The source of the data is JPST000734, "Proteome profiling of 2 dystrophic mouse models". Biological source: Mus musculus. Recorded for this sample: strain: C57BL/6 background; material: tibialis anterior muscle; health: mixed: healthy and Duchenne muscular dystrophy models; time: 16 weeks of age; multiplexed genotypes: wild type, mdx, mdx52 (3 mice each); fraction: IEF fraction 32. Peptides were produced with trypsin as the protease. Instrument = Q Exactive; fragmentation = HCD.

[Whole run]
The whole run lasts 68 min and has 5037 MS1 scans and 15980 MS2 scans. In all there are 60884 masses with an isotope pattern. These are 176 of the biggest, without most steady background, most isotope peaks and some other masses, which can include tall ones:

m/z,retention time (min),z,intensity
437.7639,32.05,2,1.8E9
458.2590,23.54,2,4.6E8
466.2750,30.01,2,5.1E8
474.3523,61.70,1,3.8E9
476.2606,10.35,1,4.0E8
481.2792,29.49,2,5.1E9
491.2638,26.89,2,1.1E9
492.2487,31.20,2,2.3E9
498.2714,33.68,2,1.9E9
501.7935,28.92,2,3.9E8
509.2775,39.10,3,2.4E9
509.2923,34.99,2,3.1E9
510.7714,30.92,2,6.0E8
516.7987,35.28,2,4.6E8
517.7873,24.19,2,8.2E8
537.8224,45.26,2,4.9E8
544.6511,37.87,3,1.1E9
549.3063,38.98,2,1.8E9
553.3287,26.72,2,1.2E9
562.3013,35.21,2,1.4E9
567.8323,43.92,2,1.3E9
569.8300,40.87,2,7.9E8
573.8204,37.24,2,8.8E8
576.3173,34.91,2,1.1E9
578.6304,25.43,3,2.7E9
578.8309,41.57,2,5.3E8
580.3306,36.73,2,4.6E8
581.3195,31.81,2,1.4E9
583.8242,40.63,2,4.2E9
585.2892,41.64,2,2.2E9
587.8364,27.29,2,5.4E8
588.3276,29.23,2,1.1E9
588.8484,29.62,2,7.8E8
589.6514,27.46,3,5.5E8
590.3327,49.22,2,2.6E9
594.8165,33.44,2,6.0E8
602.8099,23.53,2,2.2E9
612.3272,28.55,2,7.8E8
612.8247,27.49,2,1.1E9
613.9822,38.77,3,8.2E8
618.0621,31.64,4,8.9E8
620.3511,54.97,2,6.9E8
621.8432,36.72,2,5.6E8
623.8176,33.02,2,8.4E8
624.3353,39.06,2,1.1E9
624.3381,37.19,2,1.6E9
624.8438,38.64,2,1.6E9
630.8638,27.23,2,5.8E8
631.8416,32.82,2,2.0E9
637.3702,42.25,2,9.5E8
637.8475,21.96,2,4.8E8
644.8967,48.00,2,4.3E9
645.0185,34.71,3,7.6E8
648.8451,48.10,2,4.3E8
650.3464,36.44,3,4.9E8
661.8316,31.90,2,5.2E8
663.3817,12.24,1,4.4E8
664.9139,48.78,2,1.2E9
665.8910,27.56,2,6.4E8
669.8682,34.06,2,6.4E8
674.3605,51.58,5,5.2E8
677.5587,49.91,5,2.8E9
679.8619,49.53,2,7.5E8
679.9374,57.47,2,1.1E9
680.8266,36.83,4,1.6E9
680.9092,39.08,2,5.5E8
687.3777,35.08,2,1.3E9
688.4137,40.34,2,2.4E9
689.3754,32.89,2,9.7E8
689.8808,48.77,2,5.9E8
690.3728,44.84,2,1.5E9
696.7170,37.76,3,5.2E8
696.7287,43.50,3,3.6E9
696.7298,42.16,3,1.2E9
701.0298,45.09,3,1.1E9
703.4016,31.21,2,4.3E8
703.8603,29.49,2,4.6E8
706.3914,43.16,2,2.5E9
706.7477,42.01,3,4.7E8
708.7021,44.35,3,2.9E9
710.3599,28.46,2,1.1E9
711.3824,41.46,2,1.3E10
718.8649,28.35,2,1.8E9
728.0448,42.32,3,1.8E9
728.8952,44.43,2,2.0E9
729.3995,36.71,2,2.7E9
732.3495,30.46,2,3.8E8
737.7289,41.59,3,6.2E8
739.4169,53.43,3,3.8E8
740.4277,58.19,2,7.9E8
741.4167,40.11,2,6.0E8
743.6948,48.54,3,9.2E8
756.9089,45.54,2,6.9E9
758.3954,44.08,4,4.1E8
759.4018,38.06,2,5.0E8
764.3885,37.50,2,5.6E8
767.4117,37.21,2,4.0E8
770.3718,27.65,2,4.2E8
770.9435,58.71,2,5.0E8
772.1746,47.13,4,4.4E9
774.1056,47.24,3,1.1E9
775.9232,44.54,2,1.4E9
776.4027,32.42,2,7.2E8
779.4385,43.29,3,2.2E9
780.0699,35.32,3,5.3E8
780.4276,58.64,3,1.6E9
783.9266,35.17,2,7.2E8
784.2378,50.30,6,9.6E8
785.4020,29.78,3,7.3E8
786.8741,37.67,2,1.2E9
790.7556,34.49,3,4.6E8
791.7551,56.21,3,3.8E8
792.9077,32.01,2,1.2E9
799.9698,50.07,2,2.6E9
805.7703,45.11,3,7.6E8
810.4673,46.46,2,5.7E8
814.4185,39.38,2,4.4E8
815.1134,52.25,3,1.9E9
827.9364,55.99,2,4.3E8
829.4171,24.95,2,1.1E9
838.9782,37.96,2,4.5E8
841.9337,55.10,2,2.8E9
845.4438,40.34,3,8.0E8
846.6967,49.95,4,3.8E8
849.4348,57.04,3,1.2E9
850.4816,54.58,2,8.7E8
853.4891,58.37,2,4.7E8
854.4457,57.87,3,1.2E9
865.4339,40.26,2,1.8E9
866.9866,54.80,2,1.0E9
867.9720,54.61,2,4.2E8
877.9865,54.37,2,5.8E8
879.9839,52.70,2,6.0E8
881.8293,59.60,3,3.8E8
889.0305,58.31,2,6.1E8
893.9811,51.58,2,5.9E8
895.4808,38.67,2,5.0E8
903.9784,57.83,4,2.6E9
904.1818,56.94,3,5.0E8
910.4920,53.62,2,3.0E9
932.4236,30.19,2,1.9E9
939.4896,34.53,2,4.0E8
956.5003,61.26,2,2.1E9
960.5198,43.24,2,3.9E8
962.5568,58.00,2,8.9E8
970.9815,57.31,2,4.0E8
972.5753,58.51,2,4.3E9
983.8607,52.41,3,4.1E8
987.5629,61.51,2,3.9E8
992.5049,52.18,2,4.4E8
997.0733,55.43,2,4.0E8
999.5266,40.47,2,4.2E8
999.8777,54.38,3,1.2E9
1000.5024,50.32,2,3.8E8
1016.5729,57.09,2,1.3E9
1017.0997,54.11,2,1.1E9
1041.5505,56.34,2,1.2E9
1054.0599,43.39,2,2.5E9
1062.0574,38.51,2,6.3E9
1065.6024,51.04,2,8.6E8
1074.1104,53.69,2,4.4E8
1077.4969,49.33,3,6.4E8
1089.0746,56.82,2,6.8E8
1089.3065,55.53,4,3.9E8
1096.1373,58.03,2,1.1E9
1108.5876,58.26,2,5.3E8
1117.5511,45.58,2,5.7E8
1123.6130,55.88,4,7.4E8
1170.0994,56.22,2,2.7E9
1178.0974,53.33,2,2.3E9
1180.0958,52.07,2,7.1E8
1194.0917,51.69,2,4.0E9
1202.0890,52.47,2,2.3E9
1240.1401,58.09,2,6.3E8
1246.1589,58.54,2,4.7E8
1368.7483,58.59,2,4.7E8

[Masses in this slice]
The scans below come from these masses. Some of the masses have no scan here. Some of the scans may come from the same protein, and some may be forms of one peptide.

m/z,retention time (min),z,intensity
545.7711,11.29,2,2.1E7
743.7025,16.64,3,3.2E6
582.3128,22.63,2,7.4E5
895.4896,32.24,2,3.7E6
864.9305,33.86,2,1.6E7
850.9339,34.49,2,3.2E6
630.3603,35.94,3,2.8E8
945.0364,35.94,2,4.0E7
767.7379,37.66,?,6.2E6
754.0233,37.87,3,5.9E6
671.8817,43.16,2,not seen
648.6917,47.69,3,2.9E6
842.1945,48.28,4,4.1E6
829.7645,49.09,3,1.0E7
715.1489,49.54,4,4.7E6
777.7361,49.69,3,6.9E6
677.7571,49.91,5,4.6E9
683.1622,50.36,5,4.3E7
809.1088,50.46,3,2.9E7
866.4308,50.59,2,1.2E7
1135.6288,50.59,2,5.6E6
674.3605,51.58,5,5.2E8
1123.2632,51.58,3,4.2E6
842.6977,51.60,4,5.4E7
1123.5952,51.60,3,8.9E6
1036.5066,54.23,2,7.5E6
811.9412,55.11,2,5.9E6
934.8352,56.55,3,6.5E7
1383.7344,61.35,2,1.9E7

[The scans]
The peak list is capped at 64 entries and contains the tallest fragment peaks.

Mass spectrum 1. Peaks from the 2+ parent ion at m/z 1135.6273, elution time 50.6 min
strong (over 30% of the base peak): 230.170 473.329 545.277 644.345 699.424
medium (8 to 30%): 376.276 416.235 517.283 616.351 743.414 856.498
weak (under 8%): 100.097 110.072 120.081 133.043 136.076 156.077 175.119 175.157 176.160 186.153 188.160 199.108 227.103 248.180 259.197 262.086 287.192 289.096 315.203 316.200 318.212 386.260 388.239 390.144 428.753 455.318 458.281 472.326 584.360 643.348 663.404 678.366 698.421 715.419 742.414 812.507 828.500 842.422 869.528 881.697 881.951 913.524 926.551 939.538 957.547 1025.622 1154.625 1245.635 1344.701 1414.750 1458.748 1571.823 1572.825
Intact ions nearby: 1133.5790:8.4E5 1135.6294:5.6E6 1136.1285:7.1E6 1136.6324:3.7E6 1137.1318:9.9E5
First choice: (tmt)-GEEVVLTC(cam)QVGGLPEPK(tmt)
ID confidence: very high, 99%
Runners-up: none in contention
Annotation: 473.33 y_2, 545.28 b_3, 644.35 b_4, 230.17 intact tag, 699.42 y_4, 743.41 b_5, 856.50 b_6, 416.24 b_2, 376.28 y_1, 616.35 a_4, 517.28 a_3, 388.24 a_2, 926.55 y_7, 957.55 b_7, 287.19 b_1, 715.42 a_5, 1245.64 b_9, 939.54 b_7-H2O, 584.36 y_3-H2O, 289.10 internal C(cam)Q, 869.53 y_6, 227.10 internal PE, 1458.75 b_12, 1025.62 y_8, 1572.83 b_13 iso1, 828.50 a_6, 1344.70 b_10, 812.51 y_5, 390.14 internal TC(cam)Q, 259.20 a_1, 1571.82 b_13, 455.32 y_2-H2O, 133.04 imm C(cam), 262.09 internal TC(cam), 1414.75 y_11, 199.11 internal PE-CO

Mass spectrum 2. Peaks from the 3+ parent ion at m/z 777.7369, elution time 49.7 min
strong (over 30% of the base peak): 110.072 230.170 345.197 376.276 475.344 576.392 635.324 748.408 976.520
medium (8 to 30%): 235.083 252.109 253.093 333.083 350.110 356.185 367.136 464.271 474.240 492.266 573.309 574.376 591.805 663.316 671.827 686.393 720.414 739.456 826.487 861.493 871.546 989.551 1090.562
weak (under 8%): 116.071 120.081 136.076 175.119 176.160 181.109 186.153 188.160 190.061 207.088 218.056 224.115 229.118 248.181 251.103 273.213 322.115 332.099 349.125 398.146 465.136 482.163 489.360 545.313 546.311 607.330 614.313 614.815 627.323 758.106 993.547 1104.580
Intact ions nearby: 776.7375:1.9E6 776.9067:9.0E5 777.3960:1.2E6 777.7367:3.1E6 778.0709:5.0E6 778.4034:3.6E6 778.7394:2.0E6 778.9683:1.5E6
First choice: (tmt)-DFE(me)IIDNHDYSYTVK(tmt)
ID confidence: high, 90%
Runners-up: none in contention
Annotation: 110.07 imm H, 376.28 y_1, 635.32 b_3, 230.17 intact tag, 748.41 b_4, 976.52 b_6, 345.20 b_1, 576.39 y_3, 475.34 y_2, 492.27 b_2, 826.49 y_5, 253.09 internal HD, 671.83 b_9++, 861.49 b_5, 739.46 y_4, 989.55 y_6, 1090.56 b_7, 663.32 b_9-NH3++, 252.11 internal NH, 367.14 internal DNH, 720.41 a_4, 464.27 a_2, 607.33 a_3, 482.16 internal DNHD, 120.08 imm F, 136.08 imm Y, 1104.58 y_7, 614.82 b_8++ iso1, 251.10 internal YS, 614.31 b_8++, 229.12 internal ID, 224.12 internal NH-CO

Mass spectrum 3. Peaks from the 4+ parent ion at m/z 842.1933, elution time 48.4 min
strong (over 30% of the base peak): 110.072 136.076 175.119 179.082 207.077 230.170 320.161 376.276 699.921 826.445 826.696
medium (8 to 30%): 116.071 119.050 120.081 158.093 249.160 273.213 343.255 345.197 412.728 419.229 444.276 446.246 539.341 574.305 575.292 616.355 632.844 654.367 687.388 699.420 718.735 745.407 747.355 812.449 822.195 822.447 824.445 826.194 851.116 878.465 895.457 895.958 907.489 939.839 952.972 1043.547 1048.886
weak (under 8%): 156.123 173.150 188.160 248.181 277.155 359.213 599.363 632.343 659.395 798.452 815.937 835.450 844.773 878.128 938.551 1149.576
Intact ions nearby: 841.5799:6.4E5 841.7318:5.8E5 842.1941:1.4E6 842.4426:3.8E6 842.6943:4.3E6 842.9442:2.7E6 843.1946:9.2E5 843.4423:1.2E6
First choice: (tmt)-DTQLHLDD(-h2o)ALRGQDDLK(tmt)EQLAM(ox)VER
ID confidence: low, 45%
Runners-up: (tmt)-DTQLHLD(-h2o)DALRGQDDLK(tmt)EQLAM(ox)VER - low, 45%
The doubt is over which residue is modified.
Annotation, assuming the first: 230.17 intact tag, 175.12 y_1, 110.07 imm H, 574.31 b_3, 345.20 b_1, 687.39 b_4, 952.97 b_15++, 575.29 b_8++, 895.96 b_14++ iso1, 826.19 prec-CH4SO++++, 895.46 b_14++, 878.47 b_19+++ iso1, 158.09 y_1-NH3, 745.41 b_11++, 412.73 b_5++, 446.25 b_2, 824.45 b_5, 1149.58 b_8, 878.13 b_19+++, 659.40 a_4, 835.45 b_18+++, 798.45 y_7-CH4SO

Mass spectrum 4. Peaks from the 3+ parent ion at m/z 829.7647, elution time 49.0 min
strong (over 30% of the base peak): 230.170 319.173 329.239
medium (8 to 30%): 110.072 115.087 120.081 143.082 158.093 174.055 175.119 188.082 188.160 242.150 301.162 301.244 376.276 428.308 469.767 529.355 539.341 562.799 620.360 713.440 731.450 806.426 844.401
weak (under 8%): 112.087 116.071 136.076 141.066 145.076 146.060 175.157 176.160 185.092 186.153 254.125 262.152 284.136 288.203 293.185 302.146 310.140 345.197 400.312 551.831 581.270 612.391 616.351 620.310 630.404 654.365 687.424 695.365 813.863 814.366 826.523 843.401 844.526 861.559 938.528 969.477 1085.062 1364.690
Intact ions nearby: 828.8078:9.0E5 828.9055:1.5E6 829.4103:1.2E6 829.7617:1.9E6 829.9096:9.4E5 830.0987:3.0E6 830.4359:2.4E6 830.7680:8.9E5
First choice: (tmt)-VVTTTLW(diox)GEDADK(tmt)FDGSR
ID confidence: high, 85%
Runners-up: anything else - very low, 15%
Annotation: 230.17 intact tag, 319.17 y_3, 329.24 b_1, 469.77 y_6++, 175.12 y_1, 301.24 a_1, 428.31 b_2, 562.80 y_8++, 620.36 internal DK(tmt)F, 731.45 b_5, 529.36 b_3, 158.09 y_1-NH3, 120.08 imm F, 713.44 b_5-H2O, 301.16 y_3-H2O, 630.40 b_4, 612.39 b_4-H2O, 938.53 y_6, 814.37 y_12-NH3++ iso1, 826.52 b_6-H2O, 112.09 imm R-NH3, 1085.06 b_15++, 813.86 y_12-NH3++, 262.15 y_2, 302.15 y_3-NH3, 581.27 y_5, 400.31 a_2, 620.31 y_9++

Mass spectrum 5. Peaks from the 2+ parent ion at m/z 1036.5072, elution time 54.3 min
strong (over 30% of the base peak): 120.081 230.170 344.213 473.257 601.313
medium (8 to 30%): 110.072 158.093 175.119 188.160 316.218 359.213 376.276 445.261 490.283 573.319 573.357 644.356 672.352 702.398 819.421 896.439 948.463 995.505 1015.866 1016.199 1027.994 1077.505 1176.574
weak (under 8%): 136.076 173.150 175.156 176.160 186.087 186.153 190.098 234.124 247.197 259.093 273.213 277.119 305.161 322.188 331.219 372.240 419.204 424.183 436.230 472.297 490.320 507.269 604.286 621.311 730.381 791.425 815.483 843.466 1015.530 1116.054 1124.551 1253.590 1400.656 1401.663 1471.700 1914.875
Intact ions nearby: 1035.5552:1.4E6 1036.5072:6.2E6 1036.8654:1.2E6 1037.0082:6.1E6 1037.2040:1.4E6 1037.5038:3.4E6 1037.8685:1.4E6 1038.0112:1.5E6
First choice: (tmt)-NEQAFEEVFQNANFR
ID confidence: very high, 99%
Runners-up: none in contention
Annotation: 230.17 intact tag, 473.26 b_2, 601.31 b_3, 344.21 b_1, 120.08 imm F, 672.35 b_4, 445.26 a_2, 175.12 y_1, 1077.51 b_7, 819.42 b_5, 316.22 a_1, 948.46 b_6, 995.51 y_8, 896.44 y_7, 573.32 a_3, 158.09 y_1-NH3, 644.36 a_4, 1176.57 b_8, 1027.99 prec-NH3++, 419.20 y_3-NH3, 1401.66 y_11 iso1, 621.31 y_5, 1471.70 y_12, 305.16 y_2-NH3, 186.09 internal NA, 507.27 y_4, 1124.55 y_9, 1400.66 y_11, 259.09 internal EE, 604.29 y_5-NH3, 277.12 internal FE, 1253.59 y_10, 322.19 y_2, 791.43 a_5, 436.23 y_3

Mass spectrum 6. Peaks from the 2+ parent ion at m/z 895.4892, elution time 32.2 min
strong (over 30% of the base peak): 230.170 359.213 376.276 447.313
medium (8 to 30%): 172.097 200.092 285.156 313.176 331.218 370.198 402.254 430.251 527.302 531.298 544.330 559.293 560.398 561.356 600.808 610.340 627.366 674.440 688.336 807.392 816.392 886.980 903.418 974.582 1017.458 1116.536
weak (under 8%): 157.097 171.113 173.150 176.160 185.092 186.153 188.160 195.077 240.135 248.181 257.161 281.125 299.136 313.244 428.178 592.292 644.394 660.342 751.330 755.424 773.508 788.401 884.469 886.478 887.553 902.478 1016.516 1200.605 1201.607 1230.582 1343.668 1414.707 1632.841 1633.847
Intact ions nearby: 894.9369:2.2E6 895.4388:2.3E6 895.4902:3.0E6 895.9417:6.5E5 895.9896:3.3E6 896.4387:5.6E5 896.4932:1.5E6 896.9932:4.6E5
First choice: (tmt)-EAEEQSNVNLAK(tmt)
ID confidence: very high, 99%
Runners-up: none in contention
Annotation: 376.28 y_1, 230.17 intact tag, 447.31 y_2, 359.21 b_1, 559.29 b_3, 331.22 a_1, 688.34 b_4, 430.25 b_2, 886.98 prec-NH3++, 674.44 y_4, 816.39 b_5, 560.40 y_3, 531.30 a_3, 402.25 a_2, 1116.54 b_8, 974.58 y_7, 1230.58 b_9, 773.51 y_5, 886.48 prec-H2O++, 1414.71 b_11, 887.55 y_6, 788.40 a_5, 660.34 a_4, 1343.67 b_10

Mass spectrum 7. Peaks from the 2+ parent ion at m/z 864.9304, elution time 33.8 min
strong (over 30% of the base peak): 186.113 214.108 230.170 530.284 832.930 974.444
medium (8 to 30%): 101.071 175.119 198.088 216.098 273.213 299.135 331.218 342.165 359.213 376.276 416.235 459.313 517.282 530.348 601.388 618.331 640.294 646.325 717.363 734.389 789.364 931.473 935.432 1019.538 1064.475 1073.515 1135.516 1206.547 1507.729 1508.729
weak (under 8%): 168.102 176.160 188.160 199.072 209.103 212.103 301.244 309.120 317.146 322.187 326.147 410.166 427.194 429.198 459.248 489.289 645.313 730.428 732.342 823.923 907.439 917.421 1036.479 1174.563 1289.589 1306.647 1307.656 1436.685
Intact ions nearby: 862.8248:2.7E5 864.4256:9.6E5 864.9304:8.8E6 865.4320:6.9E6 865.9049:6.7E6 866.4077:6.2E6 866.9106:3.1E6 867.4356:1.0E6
First choice: (tmt)-EGTEAW(diox)EAAM(ox)K(tmt)
ID confidence: high, 90%
Runners-up: none in contention
Annotation: 832.93 prec-CH4SO++, 230.17 intact tag, 459.31 y_2-CH4SO, 359.21 b_1, 331.22 a_1, 646.33 b_4, 376.28 y_1, 601.39 y_4-CH4SO, 530.35 y_3-CH4SO, 1064.48 b_7, 1135.52 b_8, 935.43 b_6, 416.24 b_2, 717.36 b_5, 517.28 b_3, 618.33 a_4, 1019.54 y_7-CH4SO, 1206.55 b_9, 1307.66 y_10-CH4SO iso1, 1306.65 y_10-CH4SO, 907.44 a_6, 1289.59 b_10-CH4SO, 489.29 a_3, 1036.48 a_7, 730.43 y_5-CH4SO, 917.42 b_6-H2O

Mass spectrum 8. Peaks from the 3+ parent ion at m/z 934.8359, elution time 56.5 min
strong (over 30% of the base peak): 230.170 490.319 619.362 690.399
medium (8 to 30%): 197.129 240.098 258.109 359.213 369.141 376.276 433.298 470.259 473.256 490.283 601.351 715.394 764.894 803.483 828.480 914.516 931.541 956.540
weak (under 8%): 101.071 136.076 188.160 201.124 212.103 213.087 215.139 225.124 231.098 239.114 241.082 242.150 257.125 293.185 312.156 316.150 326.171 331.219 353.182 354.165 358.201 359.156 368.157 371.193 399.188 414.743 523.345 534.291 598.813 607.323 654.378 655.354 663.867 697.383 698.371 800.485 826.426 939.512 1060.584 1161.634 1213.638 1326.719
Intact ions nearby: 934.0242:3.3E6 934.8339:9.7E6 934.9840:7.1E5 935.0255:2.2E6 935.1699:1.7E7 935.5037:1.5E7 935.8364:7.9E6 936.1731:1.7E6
First choice: ENK(tmt)NLQQEISDLTEQIAEGGK(tmt)
ID confidence: very high, 99%
Runners-up: none in contention
Annotation: 490.32 y_3, 690.40 y_5, 230.17 intact tag, 619.36 y_4, 803.48 y_6, 601.35 b_3, 433.30 y_2, 376.28 y_1, 240.10 internal QE-H2O, 258.11 internal QE, 956.54 b_6, 828.48 b_5, 715.39 b_4, 764.89 b_11++, 931.54 y_7, 914.52 y_7-NH3, 197.13 internal LT-H2O, 470.26 b_6-NH3++, 1060.58 y_8, 353.18 internal QEI-H2O, 101.07 imm Q, 1161.63 y_9, 655.35 b_9-NH3++, 242.15 internal LQ, 598.81 b_8-NH3++, 215.14 internal LT, 371.19 internal QEI, 359.16 internal TEQ, 257.13 internal QQ, 231.10 internal TE, 939.51 b_6-NH3, 800.49 a_5, 213.09 internal TE-H2O, 698.37 b_4-NH3, 607.32 b_8++, 697.38 b_4-H2O, 201.12 internal IS, 358.20 b_4++, 316.15 internal ISD, 534.29 b_7-NH3++, 1213.64 b_8, 414.74 b_5++, 663.87 b_9++, 1326.72 b_9

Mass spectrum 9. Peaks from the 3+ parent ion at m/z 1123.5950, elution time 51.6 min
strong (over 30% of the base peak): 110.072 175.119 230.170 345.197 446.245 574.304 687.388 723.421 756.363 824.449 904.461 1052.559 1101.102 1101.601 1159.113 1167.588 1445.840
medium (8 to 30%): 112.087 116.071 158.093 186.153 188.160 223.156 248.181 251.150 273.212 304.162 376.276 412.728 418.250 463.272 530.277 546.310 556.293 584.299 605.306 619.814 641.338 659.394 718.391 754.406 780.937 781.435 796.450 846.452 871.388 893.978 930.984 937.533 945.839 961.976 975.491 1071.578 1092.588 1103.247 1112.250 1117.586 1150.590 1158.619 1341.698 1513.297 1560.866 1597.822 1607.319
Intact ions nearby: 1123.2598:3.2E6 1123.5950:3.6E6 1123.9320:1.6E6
First choice: (tmt)-DTQLHLDDALRGQDDLK(tmt)EQLAMVER selected as M+1
ID confidence: very high, 99%
Runners-up: none in contention
Annotation: 574.30 b_3, 175.12 y_1, 230.17 intact tag, 345.20 b_1, 687.39 b_4, 1101.60 y_17++ iso1, 1052.56 b_7, 1445.84 y_10, 110.07 imm H, 904.46 b_14++, 824.45 b_5, 723.42 y_10++, 446.25 b_2, 1167.59 b_8, 1101.10 y_17++, 1159.11 y_18++ iso1, 1560.87 y_11, 961.98 b_15++, 546.31 a_3, 846.45 y_7, 659.39 a_4, 781.44 y_11++ iso1, 796.45 a_5, 584.30 b_8++, 937.53 b_6, 418.25 a_2, 780.94 y_11++, 1117.59 prec-NH3+++, 930.98 y_14++, 1158.62 y_18++, 605.31 y_5, 251.15 internal LH, 975.49 y_8, 158.09 y_1-NH3, 556.29 b_3-H2O, 619.81 b_9++, 112.09 imm R-NH3, 412.73 b_5++, 1092.59 y_17-NH3++, 718.39 y_6, 754.41 b_11++, 223.16 internal LH-CO, 304.16 y_2

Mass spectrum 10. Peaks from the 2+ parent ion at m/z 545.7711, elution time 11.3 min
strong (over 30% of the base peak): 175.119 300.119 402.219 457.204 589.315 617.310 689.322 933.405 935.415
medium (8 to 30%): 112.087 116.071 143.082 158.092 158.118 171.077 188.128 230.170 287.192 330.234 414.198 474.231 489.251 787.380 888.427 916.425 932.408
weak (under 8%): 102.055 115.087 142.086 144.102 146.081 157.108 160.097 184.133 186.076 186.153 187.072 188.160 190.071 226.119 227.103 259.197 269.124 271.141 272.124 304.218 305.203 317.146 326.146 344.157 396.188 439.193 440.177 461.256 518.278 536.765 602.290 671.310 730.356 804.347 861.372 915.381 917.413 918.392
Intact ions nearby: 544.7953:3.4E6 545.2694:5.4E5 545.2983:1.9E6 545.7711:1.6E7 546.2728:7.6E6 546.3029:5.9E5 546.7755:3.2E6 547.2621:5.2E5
First choice: (tmt)-GDSGAP(ox)GER
ID confidence: high, 90%
Runners-up: none in contention
Annotation: 175.12 y_1, 689.32 y_7, 617.31 b_5, 589.32 a_5, 457.20 y_4-NH3, 402.22 b_2, 300.12 internal P(ox)GE, 171.08 internal P(ox)G, 230.17 intact tag, 474.23 y_4, 158.09 y_1-NH3, 112.09 imm R-NH3, 787.38 b_7, 916.43 b_8, 489.25 b_3, 287.19 b_1, 888.43 a_8, 143.08 internal P(ox)G-CO, 102.06 imm E, 602.29 y_6, 536.77 prec-H2O++, 461.26 a_3, 157.11 y_1-H2O, 804.35 y_8, 344.16 y_3-NH3, 730.36 b_6, 259.20 a_1, 671.31 y_7-H2O, 187.07 internal GE

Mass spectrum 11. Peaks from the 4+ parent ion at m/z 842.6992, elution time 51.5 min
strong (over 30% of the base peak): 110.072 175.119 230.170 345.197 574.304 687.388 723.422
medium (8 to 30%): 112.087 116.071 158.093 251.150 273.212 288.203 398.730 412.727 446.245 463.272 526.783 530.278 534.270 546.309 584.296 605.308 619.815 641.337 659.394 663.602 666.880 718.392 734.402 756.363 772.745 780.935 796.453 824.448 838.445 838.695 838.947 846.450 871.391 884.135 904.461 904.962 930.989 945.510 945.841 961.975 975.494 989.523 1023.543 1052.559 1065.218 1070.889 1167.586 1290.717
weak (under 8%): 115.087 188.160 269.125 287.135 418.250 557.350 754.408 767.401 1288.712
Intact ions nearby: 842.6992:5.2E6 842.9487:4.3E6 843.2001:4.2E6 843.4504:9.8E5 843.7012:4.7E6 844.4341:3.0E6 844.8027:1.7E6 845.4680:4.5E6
First choice: (tmt)-DTQLHLDDALRGQDDLK(tmt)EQLAMVER
ID confidence: very high, 99%
Runners-up: none in contention
Annotation: 175.12 y_1, 230.17 intact tag, 574.30 b_3, 687.39 b_4, 110.07 imm H, 723.42 y_10++, 345.20 b_1, 734.40 y_17+++, 780.94 y_11++, 412.73 b_5++, 961.98 b_15++, 904.96 b_14++ iso1, 1052.56 b_7, 584.30 b_8++, 1167.59 b_8, 772.75 y_18+++, 824.45 b_5, 659.39 a_4, 904.46 b_14++, 846.45 y_7, 945.84 b_21+++ iso1, 838.95 y_12++ iso1, 446.25 b_2, 605.31 y_5, 930.99 y_14++, 158.09 y_1-NH3, 838.45 y_12++, 546.31 a_3, 619.82 b_9++, 975.49 y_8, 251.15 internal LH, 1065.22 b_24+++, 884.14 b_19+++, 718.39 y_6, 112.09 imm R-NH3, 666.88 y_9++, 526.78 b_7++, 534.27 y_4, 945.51 b_21+++, 796.45 a_5, 418.25 a_2, 287.14 y_2-NH3, 754.41 b_11++

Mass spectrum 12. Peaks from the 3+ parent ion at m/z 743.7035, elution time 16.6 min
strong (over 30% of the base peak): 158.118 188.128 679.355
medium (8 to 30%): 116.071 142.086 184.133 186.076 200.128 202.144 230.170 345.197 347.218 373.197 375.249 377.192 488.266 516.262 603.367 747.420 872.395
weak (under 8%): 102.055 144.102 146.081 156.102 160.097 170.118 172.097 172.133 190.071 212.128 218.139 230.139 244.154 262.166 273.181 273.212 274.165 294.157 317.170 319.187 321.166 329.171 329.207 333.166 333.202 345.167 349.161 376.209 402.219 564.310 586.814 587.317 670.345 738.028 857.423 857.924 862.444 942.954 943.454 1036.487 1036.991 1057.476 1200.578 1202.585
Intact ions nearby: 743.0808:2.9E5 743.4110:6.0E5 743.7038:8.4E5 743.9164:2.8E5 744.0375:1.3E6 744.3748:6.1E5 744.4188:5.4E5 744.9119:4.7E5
First choice: (tmt)-DGNPGSDGQPGRDGSP(ox)GGK(tmt)
ID confidence: moderate, 70%
Runners-up: anything else - very low, 30%
Annotation: 679.36 y_12++, 516.26 b_3, 230.17 intact tag, 603.37 y_4, 872.40 b_7, 345.20 b_1, 747.42 y_6, 488.27 a_3, 857.92 y_16++ iso1, 943.45 y_18++ iso1, 587.32 y_10++ iso1, 586.81 y_10++, 402.22 b_2, 942.95 y_18++, 857.42 y_16++, 1057.48 b_9, 862.44 y_7, 738.03 prec-NH3+++

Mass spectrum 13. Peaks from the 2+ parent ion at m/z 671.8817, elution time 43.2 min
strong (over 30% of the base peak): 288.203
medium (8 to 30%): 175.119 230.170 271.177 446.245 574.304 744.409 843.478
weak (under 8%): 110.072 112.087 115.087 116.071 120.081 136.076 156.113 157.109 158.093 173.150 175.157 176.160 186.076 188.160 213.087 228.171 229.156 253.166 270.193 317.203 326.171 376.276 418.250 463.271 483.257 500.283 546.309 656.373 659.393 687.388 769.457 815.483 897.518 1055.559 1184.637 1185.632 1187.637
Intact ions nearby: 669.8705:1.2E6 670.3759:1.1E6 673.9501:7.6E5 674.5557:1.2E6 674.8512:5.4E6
First choice: (tmt)-SEQLGVPDLR
ID confidence: very high, 99%
Runners-up: none in contention
Annotation: 288.20 y_2, 175.12 y_1, 744.41 b_5, 230.17 intact tag, 574.30 b_3, 446.25 b_2, 271.18 y_2-NH3, 843.48 b_6, 687.39 b_4, 158.09 y_1-NH3, 1055.56 b_8, 815.48 a_6, 317.20 b_1, 213.09 internal PD, 546.31 a_3, 418.25 a_2, 483.26 y_4-NH3, 659.39 a_4, 157.11 y_1-H2O, 112.09 imm R-NH3, 326.17 internal PDL, 500.28 y_4, 270.19 y_2-H2O, 769.46 y_7, 656.37 y_6, 897.52 y_8

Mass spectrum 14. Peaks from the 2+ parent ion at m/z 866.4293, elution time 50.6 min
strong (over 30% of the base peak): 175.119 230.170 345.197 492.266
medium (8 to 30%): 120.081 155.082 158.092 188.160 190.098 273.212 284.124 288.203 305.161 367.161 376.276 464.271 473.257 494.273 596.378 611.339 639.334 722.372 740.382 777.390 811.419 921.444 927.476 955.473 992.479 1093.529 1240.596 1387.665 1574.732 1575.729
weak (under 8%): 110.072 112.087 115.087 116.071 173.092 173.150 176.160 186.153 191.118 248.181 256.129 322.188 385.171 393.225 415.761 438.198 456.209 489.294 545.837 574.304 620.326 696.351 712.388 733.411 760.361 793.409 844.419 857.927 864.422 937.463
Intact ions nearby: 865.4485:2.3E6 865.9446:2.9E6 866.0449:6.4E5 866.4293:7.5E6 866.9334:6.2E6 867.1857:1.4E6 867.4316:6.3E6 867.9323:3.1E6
First choice: (tmt)-DFFTAGSPGETAFR
ID confidence: very high, 99%
Runners-up: none in contention
Annotation: 345.20 b_1, 230.17 intact tag, 175.12 y_1, 492.27 b_2, 120.08 imm F, 464.27 a_2, 639.33 b_3, 494.27 y_4, 955.47 b_7, 284.12 internal PGE, 611.34 a_3, 740.38 b_4, 777.39 y_7, 1093.53 y_11, 158.09 y_1-NH3, 811.42 b_5, 921.44 y_9, 1387.67 y_13, 992.48 y_10, 305.16 y_2-NH3, 155.08 internal PG, 927.48 a_7, 1240.60 y_12, 722.37 b_4-H2O, 112.09 imm R-NH3, 937.46 b_7-H2O, 385.17 internal PGET, 760.36 y_7-NH3, 793.41 b_5-H2O, 712.39 a_4, 456.21 internal PGETA, 393.23 y_3, 173.09 internal TA, 864.42 y_8, 322.19 y_2

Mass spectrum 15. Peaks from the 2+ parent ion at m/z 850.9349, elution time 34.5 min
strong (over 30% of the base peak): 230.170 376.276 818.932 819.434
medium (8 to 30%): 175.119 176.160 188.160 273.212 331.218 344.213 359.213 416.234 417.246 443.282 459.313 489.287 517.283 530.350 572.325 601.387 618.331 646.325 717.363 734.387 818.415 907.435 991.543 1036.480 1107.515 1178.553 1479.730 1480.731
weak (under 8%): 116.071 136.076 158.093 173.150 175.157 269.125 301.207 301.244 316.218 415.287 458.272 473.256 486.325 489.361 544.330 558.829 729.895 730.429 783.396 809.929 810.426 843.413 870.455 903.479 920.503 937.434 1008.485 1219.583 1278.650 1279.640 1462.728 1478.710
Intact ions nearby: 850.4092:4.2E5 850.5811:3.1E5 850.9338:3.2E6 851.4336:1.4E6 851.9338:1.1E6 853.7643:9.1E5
Relative to scan 7, the neutral mass is about 27.99 Da lighter. Shared peaks include that scan's b_1, b_2, b_3, b_4, b_5 and y_1. Shifted by that mass: that scan's b_6 to 907.44, b_7 to 1036.48, b_8 to 1107.52, b_9 to 1178.55.
First choice: (tmt)-EGTEAW(kyn)EAAM(ox)K(tmt)
ID confidence: high, 90%
Runners-up: none in contention
Annotation: 230.17 intact tag, 819.43 prec-CH4SO++ iso1, 818.93 prec-CH4SO++, 376.28 y_1, 646.33 b_4, 459.31 y_2-CH4SO, 601.39 y_4-CH4SO, 359.21 b_1, 331.22 a_1, 1036.48 b_7, 530.35 y_3-CH4SO, 907.44 b_6, 618.33 a_4, 1107.52 b_8, 991.54 y_7-CH4SO, 717.36 b_5, 517.28 b_3, 489.29 a_3, 416.23 b_2, 1178.55 b_9, 730.43 y_5-CH4SO, 920.50 y_6-CH4SO, 1278.65 y_10-CH4SO, 1008.49 a_7

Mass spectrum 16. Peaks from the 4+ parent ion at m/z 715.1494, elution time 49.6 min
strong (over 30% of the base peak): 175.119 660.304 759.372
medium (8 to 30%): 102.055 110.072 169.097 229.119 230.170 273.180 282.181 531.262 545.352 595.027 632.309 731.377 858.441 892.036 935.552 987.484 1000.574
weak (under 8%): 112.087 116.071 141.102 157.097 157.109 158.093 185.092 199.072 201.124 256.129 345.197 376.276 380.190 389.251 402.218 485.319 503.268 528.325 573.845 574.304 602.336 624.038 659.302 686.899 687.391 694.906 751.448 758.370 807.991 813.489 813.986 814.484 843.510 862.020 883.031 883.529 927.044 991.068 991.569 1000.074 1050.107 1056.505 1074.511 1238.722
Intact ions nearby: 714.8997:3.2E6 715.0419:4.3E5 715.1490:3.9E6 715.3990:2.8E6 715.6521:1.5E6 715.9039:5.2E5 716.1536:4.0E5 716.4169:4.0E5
First choice: (tmt)-DGEEVVESPALLLEK(tmt)EDTIRR selected as M+1
ID confidence: very high, 99%
Runners-up: none in contention
Annotation: 660.30 b_4, 759.37 b_5, 175.12 y_1, 531.26 b_3, 230.17 intact tag, 858.44 b_6, 273.18 y_4++, 892.04 y_13++, 632.31 a_4, 545.35 y_4, 169.10 internal PA, 595.03 y_13+++, 731.38 a_5, 102.06 imm E, 987.48 b_7, 229.12 internal EV, 282.18 internal PAL, 1000.57 y_15++ iso1, 935.55 y_14++, 883.53 y_13-NH3++, 345.20 b_1, 141.10 internal PA-CO, 991.57 y_15-NH3++, 843.51 y_12++, 256.13 internal SPA, 112.09 imm R-NH3, 503.27 a_3, 751.45 y_10++, 1000.07 y_15++, 201.12 internal EV-CO, 694.91 y_9++, 624.04 y_14+++, 158.09 y_1-NH3, 927.04 y_14-NH3++, 991.07 y_15-H2O++, 883.03 y_13-H2O++, 402.22 b_2, 807.99 y_11++, 528.33 y_4-NH3, 157.10 internal SP-CO, 185.09 internal SP, 157.11 y_1-H2O, 1056.51 b_8-H2O, 573.85 y_7++, 1074.51 b_8, 602.34 internal K(tmt)ED

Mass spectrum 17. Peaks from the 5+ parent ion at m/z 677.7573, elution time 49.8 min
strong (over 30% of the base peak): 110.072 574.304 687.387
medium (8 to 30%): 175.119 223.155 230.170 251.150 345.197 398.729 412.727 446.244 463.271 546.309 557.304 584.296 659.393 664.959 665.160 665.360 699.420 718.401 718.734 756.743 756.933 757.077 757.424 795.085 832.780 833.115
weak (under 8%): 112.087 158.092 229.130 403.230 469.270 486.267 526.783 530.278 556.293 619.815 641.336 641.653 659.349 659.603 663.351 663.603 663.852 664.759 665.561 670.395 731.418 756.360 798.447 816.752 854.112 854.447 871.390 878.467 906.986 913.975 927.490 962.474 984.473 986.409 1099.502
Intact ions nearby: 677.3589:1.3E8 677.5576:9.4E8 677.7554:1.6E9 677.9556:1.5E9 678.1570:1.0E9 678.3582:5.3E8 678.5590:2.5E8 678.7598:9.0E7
Compared with scan 11, this peptide measures about 16.98 Da heavier. The peaks in common include that scan's b_2, b_3, b_4, b_5++, b_7++, b_8++, b_9++ and y_1.
First choice: (tmt)-DTQLHLDDALRGQ(deam)DDLK(tmt)EQLAM(ox)VER
ID confidence: low, 50%
Runners-up: (tmt)-DTQLHLDDALRGQDDLK(tmt)EQLAM(ox)VER selected as M+1 - low, 40%
Annotation, assuming the first: 110.07 imm H, 574.30 b_3, 687.39 b_4, 175.12 y_1, 412.73 b_5++, 664.96 prec-CH4SO^5, 665.16 prec-CH4SO^5 iso1, 699.42 y_10-CH4SO++, 659.39 a_4, 345.20 b_1, 665.36 prec-CH4SO^5 iso2, 230.17 intact tag, 446.24 b_2, 223.16 internal LH-CO, 546.31 a_3, 584.30 b_8++, 251.15 internal LH, 557.30 y_5-CH4SO, 665.56 prec-CH4SO^5 iso3, 486.27 y_4-CH4SO, 854.45 y_20+++, 526.78 b_7++, 798.45 y_7-CH4SO, 619.82 b_9++, 556.29 b_3-H2O, 927.49 y_8-CH4SO, 469.27 b_6++, 816.75 y_19+++, 962.47 b_15++, 403.23 y_3, 158.09 y_1-NH3, 112.09 imm R-NH3, 731.42 y_10++

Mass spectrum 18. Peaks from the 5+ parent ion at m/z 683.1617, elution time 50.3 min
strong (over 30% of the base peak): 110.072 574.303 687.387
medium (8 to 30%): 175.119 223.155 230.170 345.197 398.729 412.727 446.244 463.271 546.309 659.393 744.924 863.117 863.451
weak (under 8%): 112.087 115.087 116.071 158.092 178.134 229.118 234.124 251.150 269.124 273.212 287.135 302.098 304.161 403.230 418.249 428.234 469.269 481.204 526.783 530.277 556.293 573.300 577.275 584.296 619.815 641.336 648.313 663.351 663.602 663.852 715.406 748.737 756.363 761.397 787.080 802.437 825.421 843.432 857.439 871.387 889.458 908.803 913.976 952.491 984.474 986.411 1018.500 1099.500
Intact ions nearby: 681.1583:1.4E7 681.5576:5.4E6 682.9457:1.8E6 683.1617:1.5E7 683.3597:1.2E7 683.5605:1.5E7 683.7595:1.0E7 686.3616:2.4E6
First choice: unknown

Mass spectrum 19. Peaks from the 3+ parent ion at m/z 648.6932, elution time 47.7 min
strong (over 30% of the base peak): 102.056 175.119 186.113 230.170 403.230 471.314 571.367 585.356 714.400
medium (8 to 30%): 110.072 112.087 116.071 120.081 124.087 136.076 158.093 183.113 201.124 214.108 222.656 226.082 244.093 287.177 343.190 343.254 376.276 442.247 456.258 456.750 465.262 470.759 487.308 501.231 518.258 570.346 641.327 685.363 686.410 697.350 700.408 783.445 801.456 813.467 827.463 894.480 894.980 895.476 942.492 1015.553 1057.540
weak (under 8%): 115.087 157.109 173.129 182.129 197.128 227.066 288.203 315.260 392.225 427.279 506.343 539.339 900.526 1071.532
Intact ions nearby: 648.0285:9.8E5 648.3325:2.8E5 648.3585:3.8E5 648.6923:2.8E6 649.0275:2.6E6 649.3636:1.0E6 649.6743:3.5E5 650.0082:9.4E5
First choice: (tmt)-IK(succ)ETVDQVEELRR
ID confidence: high, 90%
Runners-up: none in contention
Annotation: 175.12 y_1, 230.17 intact tag, 571.37 b_2, 102.06 imm E, 700.41 b_3, 343.25 b_1, 465.26 y_7++, 456.75 y_7-NH3++, 112.09 imm R-NH3, 1015.55 b_6, 222.66 y_3++, 801.46 b_4, 158.09 y_1-NH3, 783.45 b_4-H2O, 456.26 y_7-H2O++, 287.18 y_4++, 685.36 y_5-NH3, 392.23 b_4-H2O++, 427.28 y_3-NH3, 157.11 y_1-H2O, 900.53 b_5, 315.26 a_1

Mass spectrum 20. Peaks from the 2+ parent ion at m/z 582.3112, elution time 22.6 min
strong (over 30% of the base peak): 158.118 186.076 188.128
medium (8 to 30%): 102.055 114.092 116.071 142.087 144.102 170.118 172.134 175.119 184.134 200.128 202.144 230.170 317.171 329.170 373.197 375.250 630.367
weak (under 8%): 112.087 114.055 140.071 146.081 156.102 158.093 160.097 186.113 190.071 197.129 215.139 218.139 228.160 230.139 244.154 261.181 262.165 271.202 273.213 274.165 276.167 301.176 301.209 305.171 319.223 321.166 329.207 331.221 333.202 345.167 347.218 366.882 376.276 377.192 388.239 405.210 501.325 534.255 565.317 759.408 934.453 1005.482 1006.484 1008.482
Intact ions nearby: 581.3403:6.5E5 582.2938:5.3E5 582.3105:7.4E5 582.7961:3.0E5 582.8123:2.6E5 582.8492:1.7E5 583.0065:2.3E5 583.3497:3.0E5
First choice: (tmt)-ASLEQ(deam)TER
ID confidence: moderate, 80%
Runners-up: anything else - very low, 20%
Annotation: 175.12 y_1, 230.17 intact tag, 630.37 b_4, 102.06 imm E, 301.21 b_1, 759.41 b_5, 158.09 y_1-NH3, 501.33 b_3, 388.24 b_2, 405.21 y_3, 534.26 y_4, 112.09 imm R-NH3, 273.21 a_1

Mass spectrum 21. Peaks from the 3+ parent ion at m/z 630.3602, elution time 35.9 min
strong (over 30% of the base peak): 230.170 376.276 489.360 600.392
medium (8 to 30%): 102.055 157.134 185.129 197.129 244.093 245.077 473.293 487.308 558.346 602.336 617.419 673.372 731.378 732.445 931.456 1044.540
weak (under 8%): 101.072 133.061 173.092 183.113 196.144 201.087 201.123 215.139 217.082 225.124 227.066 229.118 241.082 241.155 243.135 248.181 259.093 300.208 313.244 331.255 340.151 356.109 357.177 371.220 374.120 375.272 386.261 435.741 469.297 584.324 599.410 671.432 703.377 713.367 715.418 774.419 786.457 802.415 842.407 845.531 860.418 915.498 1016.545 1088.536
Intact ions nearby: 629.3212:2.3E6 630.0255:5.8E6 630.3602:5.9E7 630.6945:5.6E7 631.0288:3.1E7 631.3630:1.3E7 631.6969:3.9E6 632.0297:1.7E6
First choice: IAEK(tmt)DEEIDQLK(tmt)
ID confidence: very high, 99%
Runners-up: none in contention
Annotation: 376.28 y_1, 230.17 intact tag, 489.36 y_2, 600.39 y_3-NH3, 617.42 y_3, 732.45 y_4, 157.13 a_2, 602.34 internal EK(tmt)D, 185.13 b_2, 473.29 internal K(tmt)D, 673.37 internal AEK(tmt)D, 731.38 internal EK(tmt)DE, 558.35 internal AEK(tmt), 245.08 internal DE, 487.31 internal EK(tmt), 102.06 imm E, 244.09 internal DQ, 1044.54 b_7, 201.09 internal AE, 584.32 internal EK(tmt)D-H2O, 374.12 internal DEE, 215.14 internal EI-CO, 786.46 b_5, 915.50 b_6, 845.53 y_5, 217.08 internal DE-CO, 101.07 imm Q, 599.41 y_3-H2O, 1016.55 a_7, 225.12 internal EI-H2O, 241.08 internal EE-H2O, 671.43 b_4, 259.09 internal EE, 173.09 internal AE-CO, 469.30 internal EK(tmt)-H2O, 227.07 internal DE-H2O, 229.12 internal ID, 715.42 y_4-NH3, 201.12 internal ID-CO, 357.18 internal IDQ, 243.14 internal EI, 356.11 internal DEE-H2O

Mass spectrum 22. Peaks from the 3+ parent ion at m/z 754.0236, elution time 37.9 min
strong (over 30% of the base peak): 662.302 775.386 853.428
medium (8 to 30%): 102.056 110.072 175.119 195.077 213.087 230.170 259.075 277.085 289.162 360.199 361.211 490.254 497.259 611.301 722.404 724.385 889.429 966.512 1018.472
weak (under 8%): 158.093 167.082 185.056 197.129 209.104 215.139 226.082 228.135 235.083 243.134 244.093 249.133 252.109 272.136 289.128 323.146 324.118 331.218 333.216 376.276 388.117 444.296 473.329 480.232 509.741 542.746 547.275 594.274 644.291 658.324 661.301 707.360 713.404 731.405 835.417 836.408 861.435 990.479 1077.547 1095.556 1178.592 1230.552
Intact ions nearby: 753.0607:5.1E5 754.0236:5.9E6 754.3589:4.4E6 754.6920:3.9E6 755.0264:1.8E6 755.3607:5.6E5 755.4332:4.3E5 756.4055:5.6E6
First choice: (tmt)-MEGDLNEM(ox)EIQ(deam)LNHANR
ID confidence: very high, 99%
Runners-up: none in contention
Annotation: 662.30 b_4, 853.43 y_7, 775.39 b_5, 889.43 b_6, 230.17 intact tag, 611.30 y_5, 724.39 y_6, 175.12 y_1, 360.20 y_3, 497.26 y_4, 110.07 imm H, 966.51 y_8, 490.25 b_2, 259.08 internal EM(ox)-H2O, 1018.47 b_7, 361.21 b_1, 102.06 imm E, 277.09 internal EM(ox), 289.16 y_2, 244.09 internal NE, 226.08 internal NE-H2O, 836.41 y_7-NH3, 547.28 b_3, 594.27 y_5-NH3, 209.10 internal HA, 1095.56 y_9, 215.14 internal EI-CO, 272.14 y_2-NH3, 252.11 internal NH, 249.13 y_4++, 228.14 internal LN, 243.13 internal EI, 323.15 internal NHA, 1178.59 y_10-CH4SO, 707.36 y_6-NH3, 480.23 y_4-NH3, 158.09 y_1-NH3, 1077.55 y_9-H2O, 990.48 a_7, 333.22 a_1, 644.29 b_4-H2O, 1230.55 b_9-CH4SO, 861.44 a_6

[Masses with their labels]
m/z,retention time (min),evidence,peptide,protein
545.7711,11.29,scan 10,(tmt)-GDSGAP(ox)GER,Col3a1
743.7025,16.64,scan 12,(tmt)-DGNPGSDGQPGRDGSP(ox)GGK(tmt) (uncertain),"Col3a1, if the peptide is right"
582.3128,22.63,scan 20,(tmt)-ASLEQ(deam)TER (uncertain),"Myh4, if the peptide is right"
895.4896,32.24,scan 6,(tmt)-EAEEQSNVNLAK(tmt),Myh4 (or a close relative)
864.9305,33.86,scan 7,(tmt)-EGTEAW(diox)EAAM(ox)K(tmt),Dync1h1
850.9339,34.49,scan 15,(tmt)-EGTEAW(kyn)EAAM(ox)K(tmt),Dync1h1
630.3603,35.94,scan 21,IAEK(tmt)DEEIDQLK(tmt),Myh4 (or a close relative)
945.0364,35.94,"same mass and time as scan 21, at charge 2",IAEK(tmt)DEEIDQLK(tmt),Myh4 (or a close relative)
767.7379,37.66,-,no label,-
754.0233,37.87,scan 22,(tmt)-MEGDLNEM(ox)EIQ(deam)LNHANR,Myh4 (or a close relative)
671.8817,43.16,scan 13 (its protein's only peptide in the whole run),(tmt)-SEQLGVPDLR,Mtr (rests on one peptide)
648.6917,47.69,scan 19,(tmt)-IK(succ)ETVDQVEELRR,Dync1h1
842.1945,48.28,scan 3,(tmt)-DTQLHLDD(-h2o)ALRGQDDLK(tmt)EQLAM(ox)VER (site uncertain),Myh4
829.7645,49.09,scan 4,(tmt)-VVTTTLW(diox)GEDADK(tmt)FDGSR,Rpa1
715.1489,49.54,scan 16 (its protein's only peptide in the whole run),(tmt)-DGEEVVESPALLLEK(tmt)EDTIRR selected as M+1,Obsl1 (rests on one peptide)
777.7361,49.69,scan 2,(tmt)-DFE(me)IIDNHDYSYTVK(tmt),Flnc
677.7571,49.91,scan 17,(tmt)-DTQLHLDDALRGQ(deam)DDLK(tmt)EQLAM(ox)VER (modification uncertain),Myh4
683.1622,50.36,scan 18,no label,-
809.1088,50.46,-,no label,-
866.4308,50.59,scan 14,(tmt)-DFFTAGSPGETAFR,Opa1
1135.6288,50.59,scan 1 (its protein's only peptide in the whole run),(tmt)-GEEVVLTC(cam)QVGGLPEPK(tmt),Obsl1 (rests on one peptide)
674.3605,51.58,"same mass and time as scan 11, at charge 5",(tmt)-DTQLHLDDALRGQDDLK(tmt)EQLAMVER,Myh4
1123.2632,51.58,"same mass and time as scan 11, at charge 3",(tmt)-DTQLHLDDALRGQDDLK(tmt)EQLAMVER,Myh4
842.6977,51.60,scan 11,(tmt)-DTQLHLDDALRGQDDLK(tmt)EQLAMVER,Myh4
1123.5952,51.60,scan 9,(tmt)-DTQLHLDDALRGQDDLK(tmt)EQLAMVER selected as M+1,Myh4
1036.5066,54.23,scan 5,(tmt)-NEQAFEEVFQNANFR,Rpa1
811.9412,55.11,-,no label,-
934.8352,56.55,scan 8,ENK(tmt)NLQQEISDLTEQIAEGGK(tmt),Myh4 (or a close relative)
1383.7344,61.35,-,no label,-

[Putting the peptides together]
- Scans 1 and 16: 2 peptides of Obscurin-like protein 1 (Obsl1, D3YYU8). These scans cover residues 142-158 and 934-954 of its 1804 residues.
- Scans 3, 6, 8, 9, 11, 17, 21 and 22: 5 peptides of Myosin-4 (Myh4, Q5SX39). These scans cover residues 1505-1525, 1580-1591, 1622-1638, 1656-1680 and 1888-1899 of its 1939 residues. 4 of the peptides could also come from a close relative. Scan 20 may belong here too.
- Scans 4 and 5: 2 peptides of Replication protein A 70 kDa DNA-binding subunit (Rpa1, Q8VEE4). These scans cover residues 364-381 and 563-577 of its 623 residues.
- Scans 7, 15 and 19: 2 peptides of Cytoplasmic dynein 1 heavy chain 1 (Dync1h1, Q9JHU4). These scans cover residues 539-549 and 3206-3218 of its 4644 residues.